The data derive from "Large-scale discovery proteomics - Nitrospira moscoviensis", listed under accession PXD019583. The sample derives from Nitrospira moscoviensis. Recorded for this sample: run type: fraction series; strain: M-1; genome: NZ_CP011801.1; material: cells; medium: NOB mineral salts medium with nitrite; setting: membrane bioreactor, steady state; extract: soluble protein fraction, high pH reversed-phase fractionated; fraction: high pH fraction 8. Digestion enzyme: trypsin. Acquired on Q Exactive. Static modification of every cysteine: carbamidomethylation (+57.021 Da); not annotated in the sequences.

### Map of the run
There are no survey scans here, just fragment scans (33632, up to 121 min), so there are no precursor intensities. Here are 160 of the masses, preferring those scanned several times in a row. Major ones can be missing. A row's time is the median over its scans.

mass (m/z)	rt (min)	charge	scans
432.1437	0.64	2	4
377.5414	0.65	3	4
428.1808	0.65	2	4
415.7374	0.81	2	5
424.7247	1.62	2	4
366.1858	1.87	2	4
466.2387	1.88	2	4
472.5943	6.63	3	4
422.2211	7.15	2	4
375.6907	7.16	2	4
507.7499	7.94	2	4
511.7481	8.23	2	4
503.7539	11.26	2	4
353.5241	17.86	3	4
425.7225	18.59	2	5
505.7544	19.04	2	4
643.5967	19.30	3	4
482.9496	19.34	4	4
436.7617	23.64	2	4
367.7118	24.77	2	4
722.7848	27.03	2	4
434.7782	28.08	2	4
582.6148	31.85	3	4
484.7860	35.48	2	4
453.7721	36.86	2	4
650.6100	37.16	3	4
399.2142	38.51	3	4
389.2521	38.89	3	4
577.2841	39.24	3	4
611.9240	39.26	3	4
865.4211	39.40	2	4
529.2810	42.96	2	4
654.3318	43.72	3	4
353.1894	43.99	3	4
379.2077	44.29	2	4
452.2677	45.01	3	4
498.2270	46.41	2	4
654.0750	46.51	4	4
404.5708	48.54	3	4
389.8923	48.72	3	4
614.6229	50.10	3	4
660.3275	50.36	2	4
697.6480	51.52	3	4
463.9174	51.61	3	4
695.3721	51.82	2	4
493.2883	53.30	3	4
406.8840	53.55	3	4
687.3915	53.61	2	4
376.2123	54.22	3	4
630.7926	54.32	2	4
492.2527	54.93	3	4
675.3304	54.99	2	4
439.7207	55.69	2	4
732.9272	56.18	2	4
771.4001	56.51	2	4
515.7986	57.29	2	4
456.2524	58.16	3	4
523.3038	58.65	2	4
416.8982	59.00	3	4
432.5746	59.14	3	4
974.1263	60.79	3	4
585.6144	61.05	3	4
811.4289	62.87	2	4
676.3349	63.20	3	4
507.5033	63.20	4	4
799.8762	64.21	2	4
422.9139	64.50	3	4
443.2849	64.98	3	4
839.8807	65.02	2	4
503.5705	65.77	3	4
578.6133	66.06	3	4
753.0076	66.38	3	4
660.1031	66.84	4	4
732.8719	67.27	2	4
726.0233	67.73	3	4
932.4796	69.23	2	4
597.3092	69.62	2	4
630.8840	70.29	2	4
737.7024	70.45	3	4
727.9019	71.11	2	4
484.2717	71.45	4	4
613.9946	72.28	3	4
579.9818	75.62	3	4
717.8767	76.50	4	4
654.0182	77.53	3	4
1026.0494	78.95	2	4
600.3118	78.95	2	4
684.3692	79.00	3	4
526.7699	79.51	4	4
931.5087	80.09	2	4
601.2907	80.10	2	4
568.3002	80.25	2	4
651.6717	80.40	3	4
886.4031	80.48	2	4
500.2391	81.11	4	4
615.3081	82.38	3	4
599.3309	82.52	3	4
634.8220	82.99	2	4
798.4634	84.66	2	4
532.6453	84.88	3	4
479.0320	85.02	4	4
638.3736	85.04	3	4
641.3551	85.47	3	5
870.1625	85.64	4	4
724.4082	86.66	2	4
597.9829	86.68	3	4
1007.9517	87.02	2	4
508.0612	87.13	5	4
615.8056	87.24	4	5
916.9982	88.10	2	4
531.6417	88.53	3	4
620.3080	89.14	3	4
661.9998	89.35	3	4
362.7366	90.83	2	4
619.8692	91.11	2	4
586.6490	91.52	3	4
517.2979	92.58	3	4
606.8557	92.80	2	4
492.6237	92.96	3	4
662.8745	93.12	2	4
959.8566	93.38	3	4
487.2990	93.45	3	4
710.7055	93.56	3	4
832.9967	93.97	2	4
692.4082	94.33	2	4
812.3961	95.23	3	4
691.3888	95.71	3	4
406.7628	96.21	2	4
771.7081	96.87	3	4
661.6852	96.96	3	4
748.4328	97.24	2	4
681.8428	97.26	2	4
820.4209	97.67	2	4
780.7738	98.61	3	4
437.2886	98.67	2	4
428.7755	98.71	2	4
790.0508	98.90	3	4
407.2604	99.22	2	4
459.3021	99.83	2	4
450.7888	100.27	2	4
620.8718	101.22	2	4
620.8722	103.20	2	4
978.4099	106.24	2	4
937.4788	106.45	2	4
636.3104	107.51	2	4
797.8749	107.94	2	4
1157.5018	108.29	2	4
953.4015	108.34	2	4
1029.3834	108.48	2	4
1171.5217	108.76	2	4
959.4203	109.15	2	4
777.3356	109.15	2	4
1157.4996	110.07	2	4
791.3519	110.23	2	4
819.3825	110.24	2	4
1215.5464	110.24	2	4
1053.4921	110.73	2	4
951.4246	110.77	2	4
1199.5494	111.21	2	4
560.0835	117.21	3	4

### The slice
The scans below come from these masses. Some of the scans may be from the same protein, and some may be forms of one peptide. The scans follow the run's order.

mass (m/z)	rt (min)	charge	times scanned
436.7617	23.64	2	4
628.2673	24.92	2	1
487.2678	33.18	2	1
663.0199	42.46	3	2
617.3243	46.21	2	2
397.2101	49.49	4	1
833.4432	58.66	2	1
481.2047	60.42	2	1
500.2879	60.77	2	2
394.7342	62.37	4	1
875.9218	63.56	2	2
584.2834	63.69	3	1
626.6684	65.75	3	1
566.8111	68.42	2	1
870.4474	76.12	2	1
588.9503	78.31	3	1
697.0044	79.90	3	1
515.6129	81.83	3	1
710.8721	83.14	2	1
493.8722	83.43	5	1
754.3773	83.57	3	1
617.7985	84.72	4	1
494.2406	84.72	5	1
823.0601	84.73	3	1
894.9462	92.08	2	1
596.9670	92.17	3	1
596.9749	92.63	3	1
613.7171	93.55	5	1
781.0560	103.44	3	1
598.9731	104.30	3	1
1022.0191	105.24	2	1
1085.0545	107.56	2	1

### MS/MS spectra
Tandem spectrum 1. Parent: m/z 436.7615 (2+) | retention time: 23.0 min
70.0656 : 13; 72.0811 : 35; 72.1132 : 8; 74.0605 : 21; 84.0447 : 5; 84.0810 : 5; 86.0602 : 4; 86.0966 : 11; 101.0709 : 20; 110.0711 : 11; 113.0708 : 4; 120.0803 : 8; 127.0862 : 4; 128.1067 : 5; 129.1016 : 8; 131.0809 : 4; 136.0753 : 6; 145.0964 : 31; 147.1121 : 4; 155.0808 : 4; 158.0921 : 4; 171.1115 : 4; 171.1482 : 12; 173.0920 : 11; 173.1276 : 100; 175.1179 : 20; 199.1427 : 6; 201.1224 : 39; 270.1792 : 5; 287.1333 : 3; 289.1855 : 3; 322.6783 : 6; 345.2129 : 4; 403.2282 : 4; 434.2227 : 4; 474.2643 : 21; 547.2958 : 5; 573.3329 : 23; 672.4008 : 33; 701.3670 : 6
Fragment assignments: 72.0811 -> Imm-V, 74.0605 -> a_1, 84.0447 -> Imm-E-H2O, 158.0921 -> y_1-NH3, 171.1115 -> internal VA, 171.1482 -> internal VV-CO, 173.1276 -> a_2, 175.1179 -> y_1, 199.1427 -> internal VV, 201.1224 -> b_2, 270.1792 -> internal VVA, 287.1333 -> y_2-NH3, 403.2282 -> y_3, 474.2643 -> y_4, 573.3329 -> y_5, 672.4008 -> y_6
Rank 1: TVVVAVER - confident

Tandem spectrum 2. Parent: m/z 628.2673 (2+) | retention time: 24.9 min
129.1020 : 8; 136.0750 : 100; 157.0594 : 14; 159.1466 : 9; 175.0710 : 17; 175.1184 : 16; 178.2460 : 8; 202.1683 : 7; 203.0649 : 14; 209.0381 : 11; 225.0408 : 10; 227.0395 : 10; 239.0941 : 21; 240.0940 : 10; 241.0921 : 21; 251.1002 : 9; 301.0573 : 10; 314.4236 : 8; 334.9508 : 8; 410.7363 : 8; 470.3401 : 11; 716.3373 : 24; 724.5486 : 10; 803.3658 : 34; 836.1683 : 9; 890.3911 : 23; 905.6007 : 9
Fragment assignments: 136.0750 -> Imm-Y, 175.0710 -> a_2, 175.1184 -> y_1, 203.0649 -> b_2, 251.1002 -> internal YS, 716.3373 -> y_5, 803.3658 -> y_6
Rank 1: SDYSSFEHQR - fairly confident

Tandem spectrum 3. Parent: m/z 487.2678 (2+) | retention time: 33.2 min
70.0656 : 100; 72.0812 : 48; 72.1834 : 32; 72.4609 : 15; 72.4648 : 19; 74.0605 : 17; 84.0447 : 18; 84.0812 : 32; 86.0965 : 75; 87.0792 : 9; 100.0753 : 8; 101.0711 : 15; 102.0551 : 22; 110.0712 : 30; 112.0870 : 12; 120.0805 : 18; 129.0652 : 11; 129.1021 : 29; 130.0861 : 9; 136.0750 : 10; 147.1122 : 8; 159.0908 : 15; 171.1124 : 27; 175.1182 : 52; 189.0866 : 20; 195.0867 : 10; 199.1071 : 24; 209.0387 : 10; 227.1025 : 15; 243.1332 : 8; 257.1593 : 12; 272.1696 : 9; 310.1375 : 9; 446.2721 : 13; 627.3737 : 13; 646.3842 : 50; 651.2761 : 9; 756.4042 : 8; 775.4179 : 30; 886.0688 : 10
Fragment assignments: 70.0656 -> Imm-P, 74.0605 -> a_1, 84.0447 -> Imm-E-H2O, 86.0965 -> Imm-L/I, 102.0551 -> Imm-E, 112.0870 -> Imm-R-NH3, 171.1124 -> a_2, 175.1182 -> y_1, 199.1071 -> b_2, 227.1025 -> internal PE, 310.1375 -> b_3-H2O, 446.2721 -> y_4, 646.3842 -> y_6, 775.4179 -> y_7
Rank 1: TPESLASIR - confident

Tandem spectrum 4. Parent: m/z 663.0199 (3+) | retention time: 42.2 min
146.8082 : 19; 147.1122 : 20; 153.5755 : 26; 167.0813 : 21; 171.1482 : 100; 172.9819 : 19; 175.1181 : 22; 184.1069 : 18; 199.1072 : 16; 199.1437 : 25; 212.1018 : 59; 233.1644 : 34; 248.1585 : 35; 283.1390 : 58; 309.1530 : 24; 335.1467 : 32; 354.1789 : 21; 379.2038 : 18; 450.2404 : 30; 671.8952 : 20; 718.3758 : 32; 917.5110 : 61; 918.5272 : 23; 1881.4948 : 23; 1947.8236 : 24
Fragment assignments: 147.1122 -> y_1, 171.1482 -> a_2, 184.1069 -> internal PN-CO, 199.1437 -> b_2, 212.1018 -> internal PN, 248.1585 -> y_2, 283.1390 -> internal PNA, 354.1789 -> internal PNAA, 379.2038 -> y_3, 450.2404 -> y_4, 718.3758 -> y_14^2, 917.5110 -> y_9
Rank 1: VVPNAASSTDKPGTIVAMTK - fairly confident

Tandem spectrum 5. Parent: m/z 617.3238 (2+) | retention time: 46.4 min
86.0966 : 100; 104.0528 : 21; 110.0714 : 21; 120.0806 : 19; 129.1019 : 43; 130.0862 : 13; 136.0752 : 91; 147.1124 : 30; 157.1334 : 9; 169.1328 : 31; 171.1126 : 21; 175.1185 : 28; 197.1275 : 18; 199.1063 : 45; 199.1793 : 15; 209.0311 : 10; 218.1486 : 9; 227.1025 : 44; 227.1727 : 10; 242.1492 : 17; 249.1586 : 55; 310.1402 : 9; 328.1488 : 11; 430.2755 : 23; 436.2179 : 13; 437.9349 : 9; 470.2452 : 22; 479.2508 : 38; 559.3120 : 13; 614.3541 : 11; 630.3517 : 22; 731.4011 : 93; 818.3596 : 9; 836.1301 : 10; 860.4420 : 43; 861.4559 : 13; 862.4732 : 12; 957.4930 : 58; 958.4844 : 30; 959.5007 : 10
Fragment assignments: 86.0966 -> Imm-L/I, 136.0752 -> Imm-Y, 175.1185 -> y_1, 199.1063 -> internal PE-CO, 227.1025 -> internal PE, 249.1586 -> a_2, 310.1402 -> internal PET-H2O, 328.1488 -> internal PET, 430.2755 -> y_4, 470.2452 -> y_9-H2O^2, 479.2508 -> y_9^2, 559.3120 -> y_5, 630.3517 -> y_6, 731.4011 -> y_7, 860.4420 -> y_8, 957.4930 -> y_9
Rank 1: LYPETAEALAR - confident

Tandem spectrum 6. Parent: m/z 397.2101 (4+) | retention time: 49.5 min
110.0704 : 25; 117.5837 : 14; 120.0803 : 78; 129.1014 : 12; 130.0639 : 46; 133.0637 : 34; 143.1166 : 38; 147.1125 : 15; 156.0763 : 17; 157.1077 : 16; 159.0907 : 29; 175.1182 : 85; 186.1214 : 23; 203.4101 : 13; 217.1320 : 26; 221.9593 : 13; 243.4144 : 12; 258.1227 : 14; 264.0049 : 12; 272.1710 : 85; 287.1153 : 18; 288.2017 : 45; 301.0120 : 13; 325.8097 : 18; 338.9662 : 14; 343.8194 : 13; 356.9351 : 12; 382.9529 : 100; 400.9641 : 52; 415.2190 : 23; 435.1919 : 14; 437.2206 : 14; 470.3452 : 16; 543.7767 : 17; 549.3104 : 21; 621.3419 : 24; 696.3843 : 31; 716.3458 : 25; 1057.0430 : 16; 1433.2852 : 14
Fragment assignments: 110.0704 -> Imm-H, 157.1077 -> y_1-H2O, 159.0907 -> Imm-W, 175.1182 -> y_1, 186.1214 -> a_2, 272.1710 -> y_2, 415.2190 -> b_7^2, 543.7767 -> b_9^2, 716.3458 -> b_6
Rank 1: NVHDLHIWAVEPR - fairly confident

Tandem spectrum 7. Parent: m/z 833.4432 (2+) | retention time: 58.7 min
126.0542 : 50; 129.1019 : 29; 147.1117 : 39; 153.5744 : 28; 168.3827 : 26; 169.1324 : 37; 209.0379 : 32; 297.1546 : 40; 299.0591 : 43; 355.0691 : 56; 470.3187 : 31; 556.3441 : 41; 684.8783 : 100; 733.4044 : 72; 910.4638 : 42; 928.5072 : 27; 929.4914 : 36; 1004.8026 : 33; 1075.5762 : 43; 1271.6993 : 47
Fragment assignments: 129.1019 -> y_1-H2O, 147.1117 -> y_1, 297.1546 -> internal PAQ, 556.3441 -> y_5, 684.8783 -> y_13^2, 733.4044 -> y_14^2, 928.5072 -> y_9, 1075.5762 -> y_10, 1271.6993 -> y_12
Rank 1: EAPPPVFAATEPAQIK - fairly confident

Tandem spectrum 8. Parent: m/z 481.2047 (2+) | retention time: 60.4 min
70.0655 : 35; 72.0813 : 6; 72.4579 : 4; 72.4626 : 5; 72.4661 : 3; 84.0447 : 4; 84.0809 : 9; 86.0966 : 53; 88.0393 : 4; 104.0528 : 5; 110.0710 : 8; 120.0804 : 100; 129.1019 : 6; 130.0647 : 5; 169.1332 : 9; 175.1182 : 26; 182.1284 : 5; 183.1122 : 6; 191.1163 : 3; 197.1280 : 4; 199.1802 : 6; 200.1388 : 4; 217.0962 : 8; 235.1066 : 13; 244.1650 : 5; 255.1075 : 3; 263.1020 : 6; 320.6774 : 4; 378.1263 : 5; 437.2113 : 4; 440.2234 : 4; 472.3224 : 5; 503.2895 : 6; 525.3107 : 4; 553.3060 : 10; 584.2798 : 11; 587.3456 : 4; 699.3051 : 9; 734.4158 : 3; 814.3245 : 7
Fragment assignments: 88.0393 -> Imm-D, 120.0804 -> Imm-F, 175.1182 -> y_1, 235.1066 -> a_2, 263.1020 -> b_2, 378.1263 -> b_3, 437.2113 -> y_3, 584.2798 -> y_4, 699.3051 -> y_5, 814.3245 -> y_6
Rank 1: FDDFFDR - confident

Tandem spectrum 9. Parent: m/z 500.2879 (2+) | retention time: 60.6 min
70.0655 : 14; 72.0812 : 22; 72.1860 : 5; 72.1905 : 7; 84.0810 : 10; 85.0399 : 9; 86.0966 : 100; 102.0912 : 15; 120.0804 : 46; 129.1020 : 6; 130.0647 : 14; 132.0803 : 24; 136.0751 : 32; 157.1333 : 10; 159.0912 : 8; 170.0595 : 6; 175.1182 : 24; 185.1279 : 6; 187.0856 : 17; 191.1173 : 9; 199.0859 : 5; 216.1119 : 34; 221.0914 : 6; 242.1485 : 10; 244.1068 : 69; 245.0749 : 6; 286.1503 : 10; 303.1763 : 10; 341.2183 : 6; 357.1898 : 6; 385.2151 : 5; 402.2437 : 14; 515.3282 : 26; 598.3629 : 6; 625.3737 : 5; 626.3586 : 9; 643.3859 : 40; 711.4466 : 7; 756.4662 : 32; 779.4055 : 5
Fragment assignments: 72.0812 -> Imm-V, 86.0966 -> Imm-L/I, 159.0912 -> Imm-W, 175.1182 -> y_1, 216.1119 -> a_2, 242.1485 -> internal IQ, 244.1068 -> b_2, 286.1503 -> y_2-NH3, 303.1763 -> y_2, 341.2183 -> internal QLV, 357.1898 -> b_3, 385.2151 -> y_3-NH3, 402.2437 -> y_3, 515.3282 -> y_4, 626.3586 -> y_5-NH3, 643.3859 -> y_5, 756.4662 -> y_6
Rank 1: GWIQLVQR - confident

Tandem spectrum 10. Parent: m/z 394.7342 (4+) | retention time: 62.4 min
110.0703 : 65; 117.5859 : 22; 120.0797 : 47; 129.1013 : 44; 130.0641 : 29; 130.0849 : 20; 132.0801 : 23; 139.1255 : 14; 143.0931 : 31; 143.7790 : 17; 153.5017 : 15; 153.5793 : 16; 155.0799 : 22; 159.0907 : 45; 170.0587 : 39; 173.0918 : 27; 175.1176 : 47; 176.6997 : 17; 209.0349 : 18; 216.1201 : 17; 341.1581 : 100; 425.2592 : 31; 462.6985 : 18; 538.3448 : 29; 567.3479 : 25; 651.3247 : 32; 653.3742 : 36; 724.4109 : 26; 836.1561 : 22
Fragment assignments: 110.0703 -> Imm-H, 175.1176 -> y_1, 425.2592 -> y_3, 538.3448 -> y_4, 567.3479 -> b_5, 653.3742 -> y_5, 724.4109 -> y_6
Rank 1: LKIDPIATADLLHR - fairly confident

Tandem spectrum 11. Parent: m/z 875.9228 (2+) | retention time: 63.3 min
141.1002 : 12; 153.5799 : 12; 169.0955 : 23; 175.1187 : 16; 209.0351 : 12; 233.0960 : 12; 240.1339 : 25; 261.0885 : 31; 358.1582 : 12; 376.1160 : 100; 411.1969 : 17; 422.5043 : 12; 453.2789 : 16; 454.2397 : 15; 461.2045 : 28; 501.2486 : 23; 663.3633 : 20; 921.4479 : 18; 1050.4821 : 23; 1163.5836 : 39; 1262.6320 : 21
Fragment assignments: 233.0960 -> a_2, 261.0885 -> b_2, 358.1582 -> internal EDL, 376.1160 -> b_3, 663.3633 -> y_7, 921.4479 -> y_9, 1050.4821 -> y_10, 1163.5836 -> y_11, 1262.6320 -> y_12
Rank 1: MEDLVIEEEGTSSALK - fairly confident

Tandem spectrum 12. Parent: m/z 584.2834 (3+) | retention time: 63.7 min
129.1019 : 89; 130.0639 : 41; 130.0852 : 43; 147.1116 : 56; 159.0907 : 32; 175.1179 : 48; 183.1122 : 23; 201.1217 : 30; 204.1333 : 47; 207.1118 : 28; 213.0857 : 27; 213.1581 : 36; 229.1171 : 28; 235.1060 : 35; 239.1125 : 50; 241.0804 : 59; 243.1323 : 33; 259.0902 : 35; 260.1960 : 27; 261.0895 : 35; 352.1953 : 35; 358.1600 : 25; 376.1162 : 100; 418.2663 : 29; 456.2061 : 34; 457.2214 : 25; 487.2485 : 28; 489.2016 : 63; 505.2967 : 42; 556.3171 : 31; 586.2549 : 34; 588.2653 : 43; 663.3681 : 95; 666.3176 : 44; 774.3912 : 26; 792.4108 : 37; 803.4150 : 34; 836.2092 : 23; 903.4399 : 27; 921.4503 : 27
Same neutral mass as scan 11, in a different charge state and at about the same time. Recurring here: that scan's b_2, b_3, y_7 and y_9.
Fragment assignments: 129.1019 -> y_1-H2O, 130.0852 -> y_1-NH3, 147.1116 -> y_1, 201.1217 -> y_4-NH3^2, 213.1581 -> internal LV, 229.1171 -> internal DL, 241.0804 -> internal EE-H2O, 243.1323 -> internal IE, 259.0902 -> internal EE, 260.1960 -> y_2, 261.0895 -> b_2, 358.1600 -> internal EDL, 376.1162 -> b_3, 418.2663 -> y_4, 489.2016 -> b_4, 505.2967 -> y_5, 588.2653 -> b_5, 663.3681 -> y_7, 774.3912 -> y_8-H2O, 792.4108 -> y_8, 903.4399 -> y_9-H2O, 921.4503 -> y_9
Rank 1: MEDLVIEEEGTSSALK - confident

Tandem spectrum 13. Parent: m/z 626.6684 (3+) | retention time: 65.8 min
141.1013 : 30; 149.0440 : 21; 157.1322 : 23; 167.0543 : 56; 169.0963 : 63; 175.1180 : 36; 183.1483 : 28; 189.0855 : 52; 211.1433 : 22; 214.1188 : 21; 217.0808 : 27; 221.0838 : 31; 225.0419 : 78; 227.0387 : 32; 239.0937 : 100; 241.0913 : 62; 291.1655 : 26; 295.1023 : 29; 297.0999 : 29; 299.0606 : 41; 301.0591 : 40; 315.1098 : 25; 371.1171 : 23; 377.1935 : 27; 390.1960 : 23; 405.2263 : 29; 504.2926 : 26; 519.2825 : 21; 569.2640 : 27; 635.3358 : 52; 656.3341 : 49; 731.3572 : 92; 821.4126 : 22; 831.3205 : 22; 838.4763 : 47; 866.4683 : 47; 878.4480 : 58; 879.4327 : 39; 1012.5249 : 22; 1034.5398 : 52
Fragment assignments: 157.1322 -> a_2, 291.1655 -> y_3, 377.1935 -> b_7^2, 519.2825 -> y_5, 656.3341 -> b_6, 731.3572 -> y_7, 838.4763 -> a_8, 866.4683 -> b_8, 1012.5249 -> y_10
Rank 1: ALDRAEPLPALPDLDSGK - fairly confident

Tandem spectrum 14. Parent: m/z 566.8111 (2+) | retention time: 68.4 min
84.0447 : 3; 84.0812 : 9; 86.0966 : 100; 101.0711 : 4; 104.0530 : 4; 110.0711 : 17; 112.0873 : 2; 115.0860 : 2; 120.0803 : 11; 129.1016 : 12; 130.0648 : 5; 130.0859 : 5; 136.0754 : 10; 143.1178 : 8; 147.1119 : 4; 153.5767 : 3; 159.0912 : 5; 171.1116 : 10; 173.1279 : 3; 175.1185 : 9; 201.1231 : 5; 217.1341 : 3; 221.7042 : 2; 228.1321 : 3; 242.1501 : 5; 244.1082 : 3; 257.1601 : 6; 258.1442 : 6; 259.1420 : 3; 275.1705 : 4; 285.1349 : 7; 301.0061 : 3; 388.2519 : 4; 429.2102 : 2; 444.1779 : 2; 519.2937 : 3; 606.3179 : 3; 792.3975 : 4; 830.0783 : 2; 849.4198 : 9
Fragment assignments: 84.0447 -> Imm-Q-NH3, 84.0812 -> Imm-K-NH3, 86.0966 -> Imm-L/I, 101.0711 -> Imm-Q, 104.0530 -> Imm-M, 129.1016 -> y_1-H2O, 130.0859 -> y_1-NH3, 143.1178 -> a_2, 147.1119 -> y_1, 159.0912 -> Imm-W, 171.1116 -> b_2, 228.1321 -> internal GIG, 242.1501 -> internal IQ, 244.1082 -> internal GW, 257.1601 -> y_2-H2O, 258.1442 -> y_2-NH3, 275.1705 -> y_2, 388.2519 -> y_3, 519.2937 -> y_4, 606.3179 -> y_5, 792.3975 -> y_6, 849.4198 -> y_7
Rank 1: IGIGWSMIQK - confident

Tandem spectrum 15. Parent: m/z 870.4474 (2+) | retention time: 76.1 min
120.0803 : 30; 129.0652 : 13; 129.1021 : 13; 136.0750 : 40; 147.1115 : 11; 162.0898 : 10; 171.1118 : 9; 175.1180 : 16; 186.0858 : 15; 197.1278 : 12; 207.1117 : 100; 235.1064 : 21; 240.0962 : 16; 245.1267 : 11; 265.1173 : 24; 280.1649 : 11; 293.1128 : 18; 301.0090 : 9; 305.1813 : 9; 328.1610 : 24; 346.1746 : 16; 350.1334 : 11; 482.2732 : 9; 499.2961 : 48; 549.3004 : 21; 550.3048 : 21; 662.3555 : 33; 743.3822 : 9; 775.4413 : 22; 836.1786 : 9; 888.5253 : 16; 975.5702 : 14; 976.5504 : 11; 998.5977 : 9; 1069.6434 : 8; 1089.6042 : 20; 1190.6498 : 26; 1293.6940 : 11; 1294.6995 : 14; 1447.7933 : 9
Fragment assignments: 136.0750 -> Imm-Y, 175.1180 -> y_1, 265.1173 -> a_2, 293.1128 -> b_2, 350.1334 -> b_3, 482.2732 -> y_4-NH3, 499.2961 -> y_4, 662.3555 -> y_5, 775.4413 -> y_6, 888.5253 -> y_7, 975.5702 -> y_8, 1089.6042 -> y_9, 1190.6498 -> y_10, 1447.7933 -> y_13
Rank 1: YEGSLTNSLIYPLNR - confident

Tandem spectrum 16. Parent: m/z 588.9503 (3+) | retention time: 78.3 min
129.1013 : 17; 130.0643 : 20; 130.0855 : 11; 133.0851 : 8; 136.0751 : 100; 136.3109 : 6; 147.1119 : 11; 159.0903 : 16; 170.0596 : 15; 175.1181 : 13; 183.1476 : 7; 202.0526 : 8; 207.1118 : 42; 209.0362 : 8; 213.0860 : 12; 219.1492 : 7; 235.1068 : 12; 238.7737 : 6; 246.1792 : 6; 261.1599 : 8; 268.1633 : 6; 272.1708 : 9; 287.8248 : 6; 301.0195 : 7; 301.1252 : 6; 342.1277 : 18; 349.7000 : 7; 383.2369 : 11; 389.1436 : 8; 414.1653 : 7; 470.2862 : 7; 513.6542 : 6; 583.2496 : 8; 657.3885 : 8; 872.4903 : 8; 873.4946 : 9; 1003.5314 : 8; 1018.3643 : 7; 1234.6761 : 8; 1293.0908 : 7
Fragment assignments: 129.1013 -> y_1-H2O, 130.0855 -> y_1-NH3, 136.0751 -> Imm-Y, 147.1119 -> y_1, 159.0903 -> Imm-W, 207.1118 -> a_2, 213.0860 -> internal PD, 235.1068 -> b_2, 246.1792 -> y_2, 342.1277 -> internal PDE, 383.2369 -> y_3, 872.4903 -> y_7, 873.4946 -> y_7 isotope, 1003.5314 -> y_8
Rank 1: YAPDEWMTFQIHVK - fairly confident

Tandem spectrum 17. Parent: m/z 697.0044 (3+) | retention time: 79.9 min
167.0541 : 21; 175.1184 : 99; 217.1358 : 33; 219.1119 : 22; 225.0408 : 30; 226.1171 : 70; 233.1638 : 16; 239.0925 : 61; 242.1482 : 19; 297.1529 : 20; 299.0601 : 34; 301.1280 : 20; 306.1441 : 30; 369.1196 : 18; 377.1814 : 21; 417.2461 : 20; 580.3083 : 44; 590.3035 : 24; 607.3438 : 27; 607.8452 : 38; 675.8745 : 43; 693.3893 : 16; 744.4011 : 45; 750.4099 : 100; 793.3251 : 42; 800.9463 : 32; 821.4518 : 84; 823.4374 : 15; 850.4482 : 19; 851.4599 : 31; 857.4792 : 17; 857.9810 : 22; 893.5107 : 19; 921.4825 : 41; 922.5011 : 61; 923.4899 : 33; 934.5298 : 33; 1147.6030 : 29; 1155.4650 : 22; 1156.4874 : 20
Fragment assignments: 175.1184 -> y_1, 242.1482 -> internal GAL, 301.1280 -> b_2, 417.2461 -> y_3, 580.3083 -> y_4, 693.3893 -> y_5, 750.4099 -> y_6, 793.3251 -> b_8, 821.4518 -> y_7, 934.5298 -> y_8, 1155.4650 -> b_12
Rank 1: YHTGGGYGFSGALAGLYLER - fairly confident

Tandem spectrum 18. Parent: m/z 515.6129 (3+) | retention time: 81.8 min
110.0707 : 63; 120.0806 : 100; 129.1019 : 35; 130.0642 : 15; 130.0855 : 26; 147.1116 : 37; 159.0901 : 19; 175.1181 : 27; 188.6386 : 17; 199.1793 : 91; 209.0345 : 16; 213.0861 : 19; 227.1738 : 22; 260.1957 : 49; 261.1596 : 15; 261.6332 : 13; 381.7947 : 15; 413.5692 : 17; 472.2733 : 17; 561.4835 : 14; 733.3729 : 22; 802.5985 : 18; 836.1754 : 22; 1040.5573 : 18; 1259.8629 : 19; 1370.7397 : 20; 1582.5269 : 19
Fragment assignments: 110.0707 -> Imm-H, 120.0806 -> Imm-F, 129.1019 -> y_1-H2O, 130.0855 -> y_1-NH3, 147.1116 -> y_1, 199.1793 -> a_2, 213.0861 -> internal PD, 227.1738 -> b_2, 260.1957 -> y_2, 261.1596 -> internal LF, 472.2733 -> y_4
Rank 1: LLFMGHLFNPDLK - fairly confident

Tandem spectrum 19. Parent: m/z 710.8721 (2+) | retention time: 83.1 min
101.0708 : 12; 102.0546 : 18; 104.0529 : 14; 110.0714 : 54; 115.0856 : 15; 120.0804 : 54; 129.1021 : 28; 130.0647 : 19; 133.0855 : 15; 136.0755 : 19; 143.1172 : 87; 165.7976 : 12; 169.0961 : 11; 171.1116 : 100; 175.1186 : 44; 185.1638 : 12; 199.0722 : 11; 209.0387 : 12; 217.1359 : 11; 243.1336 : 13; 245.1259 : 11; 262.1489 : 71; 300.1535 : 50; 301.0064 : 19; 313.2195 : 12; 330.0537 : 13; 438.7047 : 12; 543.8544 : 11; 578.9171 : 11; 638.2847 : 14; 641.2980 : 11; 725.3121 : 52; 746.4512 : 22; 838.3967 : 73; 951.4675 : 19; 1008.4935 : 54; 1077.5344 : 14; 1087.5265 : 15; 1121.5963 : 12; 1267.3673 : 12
Fragment assignments: 102.0546 -> Imm-E, 120.0804 -> Imm-F, 143.1172 -> a_2, 171.1116 -> b_2, 175.1186 -> y_1, 243.1336 -> internal LE, 245.1259 -> y_2-NH3, 262.1489 -> y_2, 300.1535 -> b_3, 638.2847 -> y_5, 725.3121 -> y_6, 838.3967 -> y_7, 951.4675 -> y_8, 1008.4935 -> y_9, 1121.5963 -> y_10
Rank 1: GLELGIISNFDSR - confident

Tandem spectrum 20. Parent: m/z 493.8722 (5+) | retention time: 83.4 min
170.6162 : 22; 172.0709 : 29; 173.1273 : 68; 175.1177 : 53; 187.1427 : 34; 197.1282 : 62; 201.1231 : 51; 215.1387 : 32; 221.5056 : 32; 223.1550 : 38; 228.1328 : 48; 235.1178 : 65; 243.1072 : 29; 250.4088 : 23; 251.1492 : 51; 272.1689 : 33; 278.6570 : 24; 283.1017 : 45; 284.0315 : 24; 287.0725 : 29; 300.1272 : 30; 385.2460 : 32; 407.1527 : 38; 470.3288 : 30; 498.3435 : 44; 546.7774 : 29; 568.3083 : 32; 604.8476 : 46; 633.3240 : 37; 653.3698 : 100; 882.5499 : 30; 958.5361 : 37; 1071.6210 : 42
Fragment assignments: none
Rank 1: unidentified

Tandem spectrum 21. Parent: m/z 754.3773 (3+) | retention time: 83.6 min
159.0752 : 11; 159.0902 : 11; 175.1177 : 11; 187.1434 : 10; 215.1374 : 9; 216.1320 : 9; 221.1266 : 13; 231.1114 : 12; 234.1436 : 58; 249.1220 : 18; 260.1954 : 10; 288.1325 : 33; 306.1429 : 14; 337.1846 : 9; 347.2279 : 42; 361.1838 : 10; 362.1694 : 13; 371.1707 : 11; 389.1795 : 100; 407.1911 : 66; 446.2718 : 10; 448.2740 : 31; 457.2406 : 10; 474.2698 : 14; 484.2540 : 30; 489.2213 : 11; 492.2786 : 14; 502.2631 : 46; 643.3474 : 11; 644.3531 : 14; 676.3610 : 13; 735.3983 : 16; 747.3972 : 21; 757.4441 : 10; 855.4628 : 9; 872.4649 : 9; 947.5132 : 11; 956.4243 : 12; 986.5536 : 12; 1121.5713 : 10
Fragment assignments: 159.0902 -> Imm-W, 260.1954 -> y_2, 362.1694 -> b_6-H2O^2, 371.1707 -> b_6^2, 446.2718 -> y_3, 644.3531 -> y_12-H2O^2, 676.3610 -> y_5, 747.3972 -> y_6, 947.5132 -> y_8, 956.4243 -> b_9, 1121.5713 -> y_10
Rank 1: FKTFGCGSAIASSSLATEWLK - fairly confident

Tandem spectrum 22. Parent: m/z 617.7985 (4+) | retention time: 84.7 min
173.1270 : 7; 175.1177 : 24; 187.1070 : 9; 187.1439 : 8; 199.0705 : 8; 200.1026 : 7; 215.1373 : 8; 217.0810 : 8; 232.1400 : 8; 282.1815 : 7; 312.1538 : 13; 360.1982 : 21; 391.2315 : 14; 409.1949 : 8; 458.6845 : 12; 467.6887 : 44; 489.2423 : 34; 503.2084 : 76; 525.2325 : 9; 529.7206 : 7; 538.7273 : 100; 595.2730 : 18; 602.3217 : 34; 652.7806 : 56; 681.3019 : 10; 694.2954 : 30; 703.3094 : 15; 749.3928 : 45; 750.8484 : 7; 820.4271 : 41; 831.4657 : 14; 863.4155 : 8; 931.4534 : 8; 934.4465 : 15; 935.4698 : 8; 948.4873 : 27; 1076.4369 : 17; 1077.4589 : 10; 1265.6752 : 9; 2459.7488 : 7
Fragment assignments: 175.1177 -> y_1, 187.1439 -> internal TL-CO, 199.0705 -> internal DT-H2O, 200.1026 -> internal QA, 215.1373 -> internal TL, 217.0810 -> internal DT, 232.1400 -> y_2, 360.1982 -> y_3, 409.1949 -> b_3, 458.6845 -> b_8-H2O^2, 467.6887 -> b_8^2, 489.2423 -> y_4, 503.2084 -> b_9^2, 529.7206 -> b_10-H2O^2, 538.7273 -> b_10^2, 595.2730 -> b_11^2, 602.3217 -> y_5, 652.7806 -> b_12^2, 694.2954 -> b_13-H2O^2, 703.3094 -> b_13^2, 749.3928 -> y_6, 750.8484 -> b_14-H2O^2, 820.4271 -> y_7, 931.4534 -> y_8-NH3, 948.4873 -> y_8, 1076.4369 -> b_10
Rank 1: RHDHGDTDAAIDTLQAFLEQGR selected as M+2 - confident

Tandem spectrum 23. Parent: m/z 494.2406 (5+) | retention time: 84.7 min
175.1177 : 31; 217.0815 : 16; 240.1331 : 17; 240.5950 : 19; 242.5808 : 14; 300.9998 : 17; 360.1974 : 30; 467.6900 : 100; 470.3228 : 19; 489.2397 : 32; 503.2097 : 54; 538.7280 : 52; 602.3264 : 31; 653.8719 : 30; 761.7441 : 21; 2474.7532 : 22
Fragment assignments: 175.1177 -> y_1, 217.0815 -> internal DT, 360.1974 -> y_3, 467.6900 -> b_8^2, 489.2397 -> y_4, 503.2097 -> b_9^2, 538.7280 -> b_10^2, 602.3264 -> y_5
Rank 1: RHDHGDTDAAIDTLQAFLEQGR selected as M+1 - fairly confident

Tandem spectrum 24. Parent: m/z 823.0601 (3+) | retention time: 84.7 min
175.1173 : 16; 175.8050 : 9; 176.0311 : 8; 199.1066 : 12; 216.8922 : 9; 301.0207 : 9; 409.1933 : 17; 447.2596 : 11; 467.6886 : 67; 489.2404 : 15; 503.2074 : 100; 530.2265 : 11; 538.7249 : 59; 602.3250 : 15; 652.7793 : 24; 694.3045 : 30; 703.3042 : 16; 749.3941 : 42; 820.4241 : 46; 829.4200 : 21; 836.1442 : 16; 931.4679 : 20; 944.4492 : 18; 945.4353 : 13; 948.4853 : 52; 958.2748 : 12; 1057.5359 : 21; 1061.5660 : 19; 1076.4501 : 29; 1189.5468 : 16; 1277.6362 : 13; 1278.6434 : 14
Fragment assignments: 175.1173 -> y_1, 409.1933 -> b_3, 467.6886 -> b_8^2, 489.2404 -> y_4, 503.2074 -> b_9^2, 538.7249 -> b_10^2, 602.3250 -> y_5, 652.7793 -> b_12^2, 694.3045 -> b_13-H2O^2, 703.3042 -> b_13^2, 749.3941 -> y_6, 820.4241 -> y_7, 931.4679 -> y_8-NH3, 948.4853 -> y_8, 1061.5660 -> y_9, 1076.4501 -> b_10, 1189.5468 -> b_11, 1277.6362 -> y_11, 1278.6434 -> y_11 isotope
Rank 1: RHDHGDTDAAIDTLQAFLEQGR selected as M+1 - confident

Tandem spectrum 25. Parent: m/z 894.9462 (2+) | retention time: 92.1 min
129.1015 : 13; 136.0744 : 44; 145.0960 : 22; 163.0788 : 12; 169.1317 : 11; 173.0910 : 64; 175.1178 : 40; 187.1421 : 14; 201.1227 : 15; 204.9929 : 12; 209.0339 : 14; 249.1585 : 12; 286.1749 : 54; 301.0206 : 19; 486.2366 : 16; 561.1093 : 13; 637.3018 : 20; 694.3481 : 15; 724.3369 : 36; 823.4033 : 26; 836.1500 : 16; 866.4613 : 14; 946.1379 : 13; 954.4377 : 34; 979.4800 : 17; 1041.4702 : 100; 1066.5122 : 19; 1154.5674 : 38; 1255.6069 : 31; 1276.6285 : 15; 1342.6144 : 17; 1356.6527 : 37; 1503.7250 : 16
Fragment assignments: 145.0960 -> a_2, 173.0910 -> b_2, 175.1178 -> y_1, 201.1227 -> internal IS, 286.1749 -> b_3, 637.3018 -> y_5, 724.3369 -> y_6, 823.4033 -> y_7, 954.4377 -> y_8, 1041.4702 -> y_9, 1154.5674 -> y_10, 1255.6069 -> y_11, 1356.6527 -> y_12, 1503.7250 -> y_13
Rank 1: TALFTTISMVSNFSNR - confident

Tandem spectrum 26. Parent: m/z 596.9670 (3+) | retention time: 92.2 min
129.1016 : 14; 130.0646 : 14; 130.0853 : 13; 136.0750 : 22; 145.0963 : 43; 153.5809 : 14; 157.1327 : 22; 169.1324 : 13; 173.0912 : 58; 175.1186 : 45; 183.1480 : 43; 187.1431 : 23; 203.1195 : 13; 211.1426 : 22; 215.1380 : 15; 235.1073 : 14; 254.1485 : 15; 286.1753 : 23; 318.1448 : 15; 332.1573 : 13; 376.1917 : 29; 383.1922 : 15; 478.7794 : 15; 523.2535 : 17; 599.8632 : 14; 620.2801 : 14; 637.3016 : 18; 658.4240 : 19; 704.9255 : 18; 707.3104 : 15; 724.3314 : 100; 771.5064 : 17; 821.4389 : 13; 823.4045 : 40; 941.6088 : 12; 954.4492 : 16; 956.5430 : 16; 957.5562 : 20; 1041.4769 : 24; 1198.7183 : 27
Same neutral mass as scan 25, in a different charge state and at about the same time. Recurring here: that scan's b_2, b_3, y_1, y_5, y_6, y_7, y_8 and y_9.
Fragment assignments: 145.0963 -> a_2, 173.0912 -> b_2, 175.1186 -> y_1, 187.1431 -> internal TI-CO, 215.1380 -> internal TI, 235.1073 -> internal FS, 286.1753 -> b_3, 318.1448 -> internal SMV, 376.1917 -> y_3, 523.2535 -> y_4, 620.2801 -> y_5-NH3, 637.3016 -> y_5, 707.3104 -> y_6-NH3, 724.3314 -> y_6, 823.4045 -> y_7, 954.4492 -> y_8, 1041.4769 -> y_9
Rank 1: TALFTTISMVSNFSNR - confident

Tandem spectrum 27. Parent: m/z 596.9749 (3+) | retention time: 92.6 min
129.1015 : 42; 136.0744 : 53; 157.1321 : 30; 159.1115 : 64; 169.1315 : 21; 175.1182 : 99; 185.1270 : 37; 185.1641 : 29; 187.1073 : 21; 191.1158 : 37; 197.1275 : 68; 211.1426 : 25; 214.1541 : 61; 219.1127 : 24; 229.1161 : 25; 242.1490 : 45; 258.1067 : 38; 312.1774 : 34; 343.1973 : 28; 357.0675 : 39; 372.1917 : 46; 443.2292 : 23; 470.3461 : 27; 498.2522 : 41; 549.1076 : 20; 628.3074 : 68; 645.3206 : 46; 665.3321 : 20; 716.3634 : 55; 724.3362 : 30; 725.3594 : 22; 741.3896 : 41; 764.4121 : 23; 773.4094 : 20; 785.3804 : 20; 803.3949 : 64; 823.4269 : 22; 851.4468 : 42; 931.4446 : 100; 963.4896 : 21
Fragment assignments: 175.1182 -> y_1, 191.1158 -> internal FA-CO, 214.1541 -> a_2, 219.1127 -> internal FA, 229.1161 -> internal DL, 242.1490 -> b_2, 258.1067 -> internal AAD, 312.1774 -> y_2, 372.1917 -> b_3-NH3, 443.2292 -> b_4-NH3, 498.2522 -> y_3, 628.3074 -> b_6-H2O, 645.3206 -> y_4, 665.3321 -> y_11^2, 716.3634 -> y_5, 741.3896 -> b_7-H2O, 785.3804 -> y_6-H2O, 803.3949 -> y_6, 931.4446 -> y_7
Rank 1: QLFAADLVQSAFWHR - confident

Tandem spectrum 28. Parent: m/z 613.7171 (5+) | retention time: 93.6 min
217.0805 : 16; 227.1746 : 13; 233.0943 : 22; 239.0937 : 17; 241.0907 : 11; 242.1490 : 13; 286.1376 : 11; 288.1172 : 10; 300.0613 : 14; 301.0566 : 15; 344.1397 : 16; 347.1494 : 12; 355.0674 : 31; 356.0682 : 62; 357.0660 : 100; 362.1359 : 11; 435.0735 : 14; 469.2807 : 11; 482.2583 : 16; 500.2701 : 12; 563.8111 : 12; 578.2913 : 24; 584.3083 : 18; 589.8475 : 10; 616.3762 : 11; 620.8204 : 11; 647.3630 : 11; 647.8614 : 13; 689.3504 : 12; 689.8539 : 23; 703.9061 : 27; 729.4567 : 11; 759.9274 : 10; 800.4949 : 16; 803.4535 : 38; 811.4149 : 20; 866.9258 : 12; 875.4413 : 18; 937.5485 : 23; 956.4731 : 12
Fragment assignments: 227.1746 -> b_2, 620.8204 -> y_11^2, 689.3504 -> y_12^2, 689.8539 -> y_12^2 isotope, 811.4149 -> y_14^2, 866.9258 -> y_15-NH3^2, 875.4413 -> y_15^2, 956.4731 -> b_9-H2O
Rank 1: LLTDATLDMLNLQMLHDHLATVADSRR selected as M+1 - tentative

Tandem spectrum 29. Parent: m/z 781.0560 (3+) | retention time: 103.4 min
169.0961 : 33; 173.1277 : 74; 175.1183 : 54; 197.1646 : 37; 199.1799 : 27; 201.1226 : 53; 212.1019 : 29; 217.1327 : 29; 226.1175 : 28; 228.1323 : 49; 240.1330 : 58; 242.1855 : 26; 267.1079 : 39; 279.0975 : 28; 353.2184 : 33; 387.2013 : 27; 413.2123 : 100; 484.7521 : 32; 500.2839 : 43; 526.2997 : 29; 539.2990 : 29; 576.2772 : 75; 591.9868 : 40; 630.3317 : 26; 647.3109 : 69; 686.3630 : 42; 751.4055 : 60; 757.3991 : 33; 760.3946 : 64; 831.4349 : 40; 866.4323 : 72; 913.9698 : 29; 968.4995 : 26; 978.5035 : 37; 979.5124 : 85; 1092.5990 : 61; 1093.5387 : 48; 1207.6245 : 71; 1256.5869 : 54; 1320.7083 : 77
Fragment assignments: 217.1327 -> a_2, 240.1330 -> internal PAA, 353.2184 -> internal PAAL, 387.2013 -> b_4, 413.2123 -> y_3, 500.2839 -> b_5, 539.2990 -> internal PAALW, 576.2772 -> y_4, 647.3109 -> y_5, 686.3630 -> b_6, 757.3991 -> b_7, 760.3946 -> y_6, 831.4349 -> y_7, 968.4995 -> b_9-H2O, 978.5035 -> y_8, 1256.5869 -> y_10
Rank 1: FPAALWAQTVYDFALAYHEK - confident

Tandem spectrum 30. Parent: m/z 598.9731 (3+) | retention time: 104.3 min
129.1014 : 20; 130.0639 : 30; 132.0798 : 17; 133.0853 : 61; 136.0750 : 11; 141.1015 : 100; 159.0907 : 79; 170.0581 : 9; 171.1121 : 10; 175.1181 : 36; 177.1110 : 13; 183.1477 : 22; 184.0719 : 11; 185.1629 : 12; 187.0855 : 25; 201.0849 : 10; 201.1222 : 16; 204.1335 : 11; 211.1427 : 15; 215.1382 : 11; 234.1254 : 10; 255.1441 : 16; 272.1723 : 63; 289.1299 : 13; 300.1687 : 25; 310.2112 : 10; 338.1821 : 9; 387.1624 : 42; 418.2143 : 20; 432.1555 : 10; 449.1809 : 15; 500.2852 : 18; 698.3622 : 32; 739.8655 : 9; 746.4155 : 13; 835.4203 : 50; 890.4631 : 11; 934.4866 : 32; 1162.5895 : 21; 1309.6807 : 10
Fragment assignments: 136.0750 -> Imm-Y, 159.0907 -> Imm-W, 175.1181 -> y_1, 272.1723 -> a_2, 300.1687 -> b_2, 338.1821 -> y_2, 418.2143 -> y_6^2, 449.1809 -> internal WFD, 698.3622 -> y_5, 739.8655 -> y_11-NH3^2, 835.4203 -> y_6, 934.4866 -> y_7, 1162.5895 -> y_9, 1309.6807 -> y_10
Rank 1: LWWFDIVHNVFYR - confident

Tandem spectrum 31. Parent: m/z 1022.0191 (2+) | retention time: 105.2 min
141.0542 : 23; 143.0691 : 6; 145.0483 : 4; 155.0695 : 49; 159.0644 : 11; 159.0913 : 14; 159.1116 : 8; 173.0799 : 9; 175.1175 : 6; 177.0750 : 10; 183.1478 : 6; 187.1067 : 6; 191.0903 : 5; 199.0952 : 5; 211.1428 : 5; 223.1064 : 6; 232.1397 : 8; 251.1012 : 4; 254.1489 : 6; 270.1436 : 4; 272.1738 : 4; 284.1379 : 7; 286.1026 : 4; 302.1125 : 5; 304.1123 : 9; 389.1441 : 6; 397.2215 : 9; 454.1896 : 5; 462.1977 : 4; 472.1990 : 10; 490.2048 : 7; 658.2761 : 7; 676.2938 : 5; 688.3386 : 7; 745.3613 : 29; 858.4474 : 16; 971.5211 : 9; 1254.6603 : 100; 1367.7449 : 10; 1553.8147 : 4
Fragment assignments: 159.0913 -> Imm-W, 159.1116 -> a_2, 175.1175 -> y_1, 183.1478 -> internal LP-CO, 187.1067 -> b_2, 211.1428 -> internal LP, 232.1397 -> y_2, 254.1489 -> internal GPV, 270.1436 -> b_3-H2O, 284.1379 -> internal PW, 286.1026 -> internal TSD-H2O, 302.1125 -> internal DW, 304.1123 -> internal TSD, 389.1441 -> internal SDW, 397.2215 -> internal WLP, 472.1990 -> b_5-H2O, 490.2048 -> b_5, 658.2761 -> b_6-H2O, 676.2938 -> b_6, 688.3386 -> y_6, 745.3613 -> y_7, 858.4474 -> y_8, 971.5211 -> y_9, 1254.6603 -> y_11, 1367.7449 -> y_12, 1553.8147 -> y_13
Rank 1: SVTSDWLPWLLGPVMEGR - confident

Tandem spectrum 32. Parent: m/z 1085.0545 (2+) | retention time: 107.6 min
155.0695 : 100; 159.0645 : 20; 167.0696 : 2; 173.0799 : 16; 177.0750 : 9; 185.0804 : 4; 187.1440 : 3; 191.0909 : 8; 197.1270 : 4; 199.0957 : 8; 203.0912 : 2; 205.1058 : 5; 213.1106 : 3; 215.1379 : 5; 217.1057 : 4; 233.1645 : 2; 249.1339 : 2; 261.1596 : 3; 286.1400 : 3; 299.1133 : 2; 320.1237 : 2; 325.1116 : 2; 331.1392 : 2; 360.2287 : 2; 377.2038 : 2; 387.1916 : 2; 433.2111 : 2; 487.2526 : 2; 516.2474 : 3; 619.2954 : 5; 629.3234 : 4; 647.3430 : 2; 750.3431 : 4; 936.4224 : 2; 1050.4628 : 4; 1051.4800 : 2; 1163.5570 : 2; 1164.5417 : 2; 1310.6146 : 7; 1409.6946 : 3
Fragment assignments: 187.1440 -> a_2, 197.1270 -> b_2-H2O, 215.1379 -> b_2, 377.2038 -> y_3, 487.2526 -> y_4-H2O, 619.2954 -> y_5, 629.3234 -> b_6-H2O, 647.3430 -> b_6, 750.3431 -> y_6, 936.4224 -> y_7, 1050.4628 -> y_8, 1163.5570 -> y_9, 1310.6146 -> y_10, 1409.6946 -> y_11
Rank 1: ITLGDFLVFINWMNQTEK - confident

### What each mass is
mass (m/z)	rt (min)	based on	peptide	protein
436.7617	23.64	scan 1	TVVVAVER	rpsQ
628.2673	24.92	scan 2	SDYSSFEHQR	zitB
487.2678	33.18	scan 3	TPESLASIR	Haloacid dehalogenase, subfamily IA (A0A0K2GD49)
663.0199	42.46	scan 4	VVPNAASSTDKPGTIVAMTK	fmt
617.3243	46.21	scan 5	LYPETAEALAR	Haloacid dehalogenase, subfamily IA (A0A0K2GD49)
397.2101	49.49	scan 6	NVHDLHIWAVEPR	zitB
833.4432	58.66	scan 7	EAPPPVFAATEPAQIK	Haloacid dehalogenase, subfamily IA (A0A0K2GD49)
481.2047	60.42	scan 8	FDDFFDR	Haloacid dehalogenase, subfamily IA (A0A0K2GD49)
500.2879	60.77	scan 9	GWIQLVQR	Uncharacterized protein (A0A0K2G7A8)
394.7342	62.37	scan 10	LKIDPIATADLLHR	Uncharacterized protein (A0A0K2GAE9)
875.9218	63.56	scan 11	MEDLVIEEEGTSSALK	Uncharacterized protein (A0A0K2G7A8)
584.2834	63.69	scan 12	MEDLVIEEEGTSSALK	Uncharacterized protein (A0A0K2G7A8)
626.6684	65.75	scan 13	ALDRAEPLPALPDLDSGK	Uncharacterized protein (A0A0K2G7A8)
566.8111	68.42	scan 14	IGIGWSMIQK	lig
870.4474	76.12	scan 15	YEGSLTNSLIYPLNR	Glycosyl transferase, family 2 (A0A0K2GHC9)
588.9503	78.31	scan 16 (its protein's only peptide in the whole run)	YAPDEWMTFQIHVK	Polysaccharide lyase-like protein (A0A0K2GFX5) (rests on one peptide)
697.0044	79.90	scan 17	YHTGGGYGFSGALAGLYLER	Glycosyl transferase, family 2 (A0A0K2GHC9)
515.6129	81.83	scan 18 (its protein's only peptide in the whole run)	LLFMGHLFNPDLK	Putative Anion-selective porin (A0A0K2GAI7) (rests on one peptide)
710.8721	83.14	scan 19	GLELGIISNFDSR	Haloacid dehalogenase, subfamily IA (A0A0K2GD49)
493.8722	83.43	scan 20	unassigned	-
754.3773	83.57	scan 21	FKTFGCGSAIASSSLATEWLK	iscU
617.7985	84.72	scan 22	RHDHGDTDAAIDTLQAFLEQGR selected as M+2	Uncharacterized protein (A0A0K2GAE9)
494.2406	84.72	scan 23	RHDHGDTDAAIDTLQAFLEQGR selected as M+1	Uncharacterized protein (A0A0K2GAE9)
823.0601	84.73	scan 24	RHDHGDTDAAIDTLQAFLEQGR selected as M+1	Uncharacterized protein (A0A0K2GAE9)
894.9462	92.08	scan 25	TALFTTISMVSNFSNR	mltC
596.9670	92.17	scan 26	TALFTTISMVSNFSNR	mltC
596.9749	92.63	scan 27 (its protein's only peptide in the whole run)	QLFAADLVQSAFWHR	Uncharacterized protein (A0A0K2GCR6) (rests on one peptide)
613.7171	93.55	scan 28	LLTDATLDMLNLQMLHDHLATVADSRR selected as M+1 (uncertain)	Uncharacterized protein (A0A0K2GAE9), if the peptide is right
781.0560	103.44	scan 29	FPAALWAQTVYDFALAYHEK	Glycosyl transferase, family 2 (A0A0K2GHC9)
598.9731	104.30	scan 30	LWWFDIVHNVFYR	Haloacid dehalogenase, subfamily IA (A0A0K2GD49)
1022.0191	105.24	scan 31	SVTSDWLPWLLGPVMEGR	Glycosyl transferase, family 2 (A0A0K2GHC9)
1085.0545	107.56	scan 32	ITLGDFLVFINWMNQTEK	Uncharacterized protein (A0A0K2G7A8)

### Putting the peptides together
- Scans 2 and 6: 2 peptides of Zinc transporter ZitB (zitB, A0A0K2GFU5). These scans cover residues 2-11 and 229-241 of its 313 residues.
- Scans 3, 5, 7, 8, 19 and 30: 6 peptides of Haloacid dehalogenase, subfamily IA (NITMOv2_2468, A0A0K2GD49). These scans cover residues 39-47, 56-71, 76-88, 95-101, 114-124 and 129-141 of its 240 residues.
- Scans 9, 11, 12, 13 and 32: 4 peptides of Uncharacterized protein (NITMOv2_0316, A0A0K2G7A8). These scans cover residues 1-52 and 55-62 of its 125 residues.
- Scans 10, 22, 23 and 24: 2 peptides of Uncharacterized protein (NITMOv2_1432, A0A0K2GAE9). These scans cover residues 22-43 and 105-118 of its 337 residues. Scan 28 may belong here too.
- Scans 15, 17, 29 and 31: 4 peptides of Glycosyl transferase, family 2 (NITMOv2_3872, A0A0K2GHC9). These scans cover residues 138-155, 168-182, 191-210 and 348-367 of its 426 residues.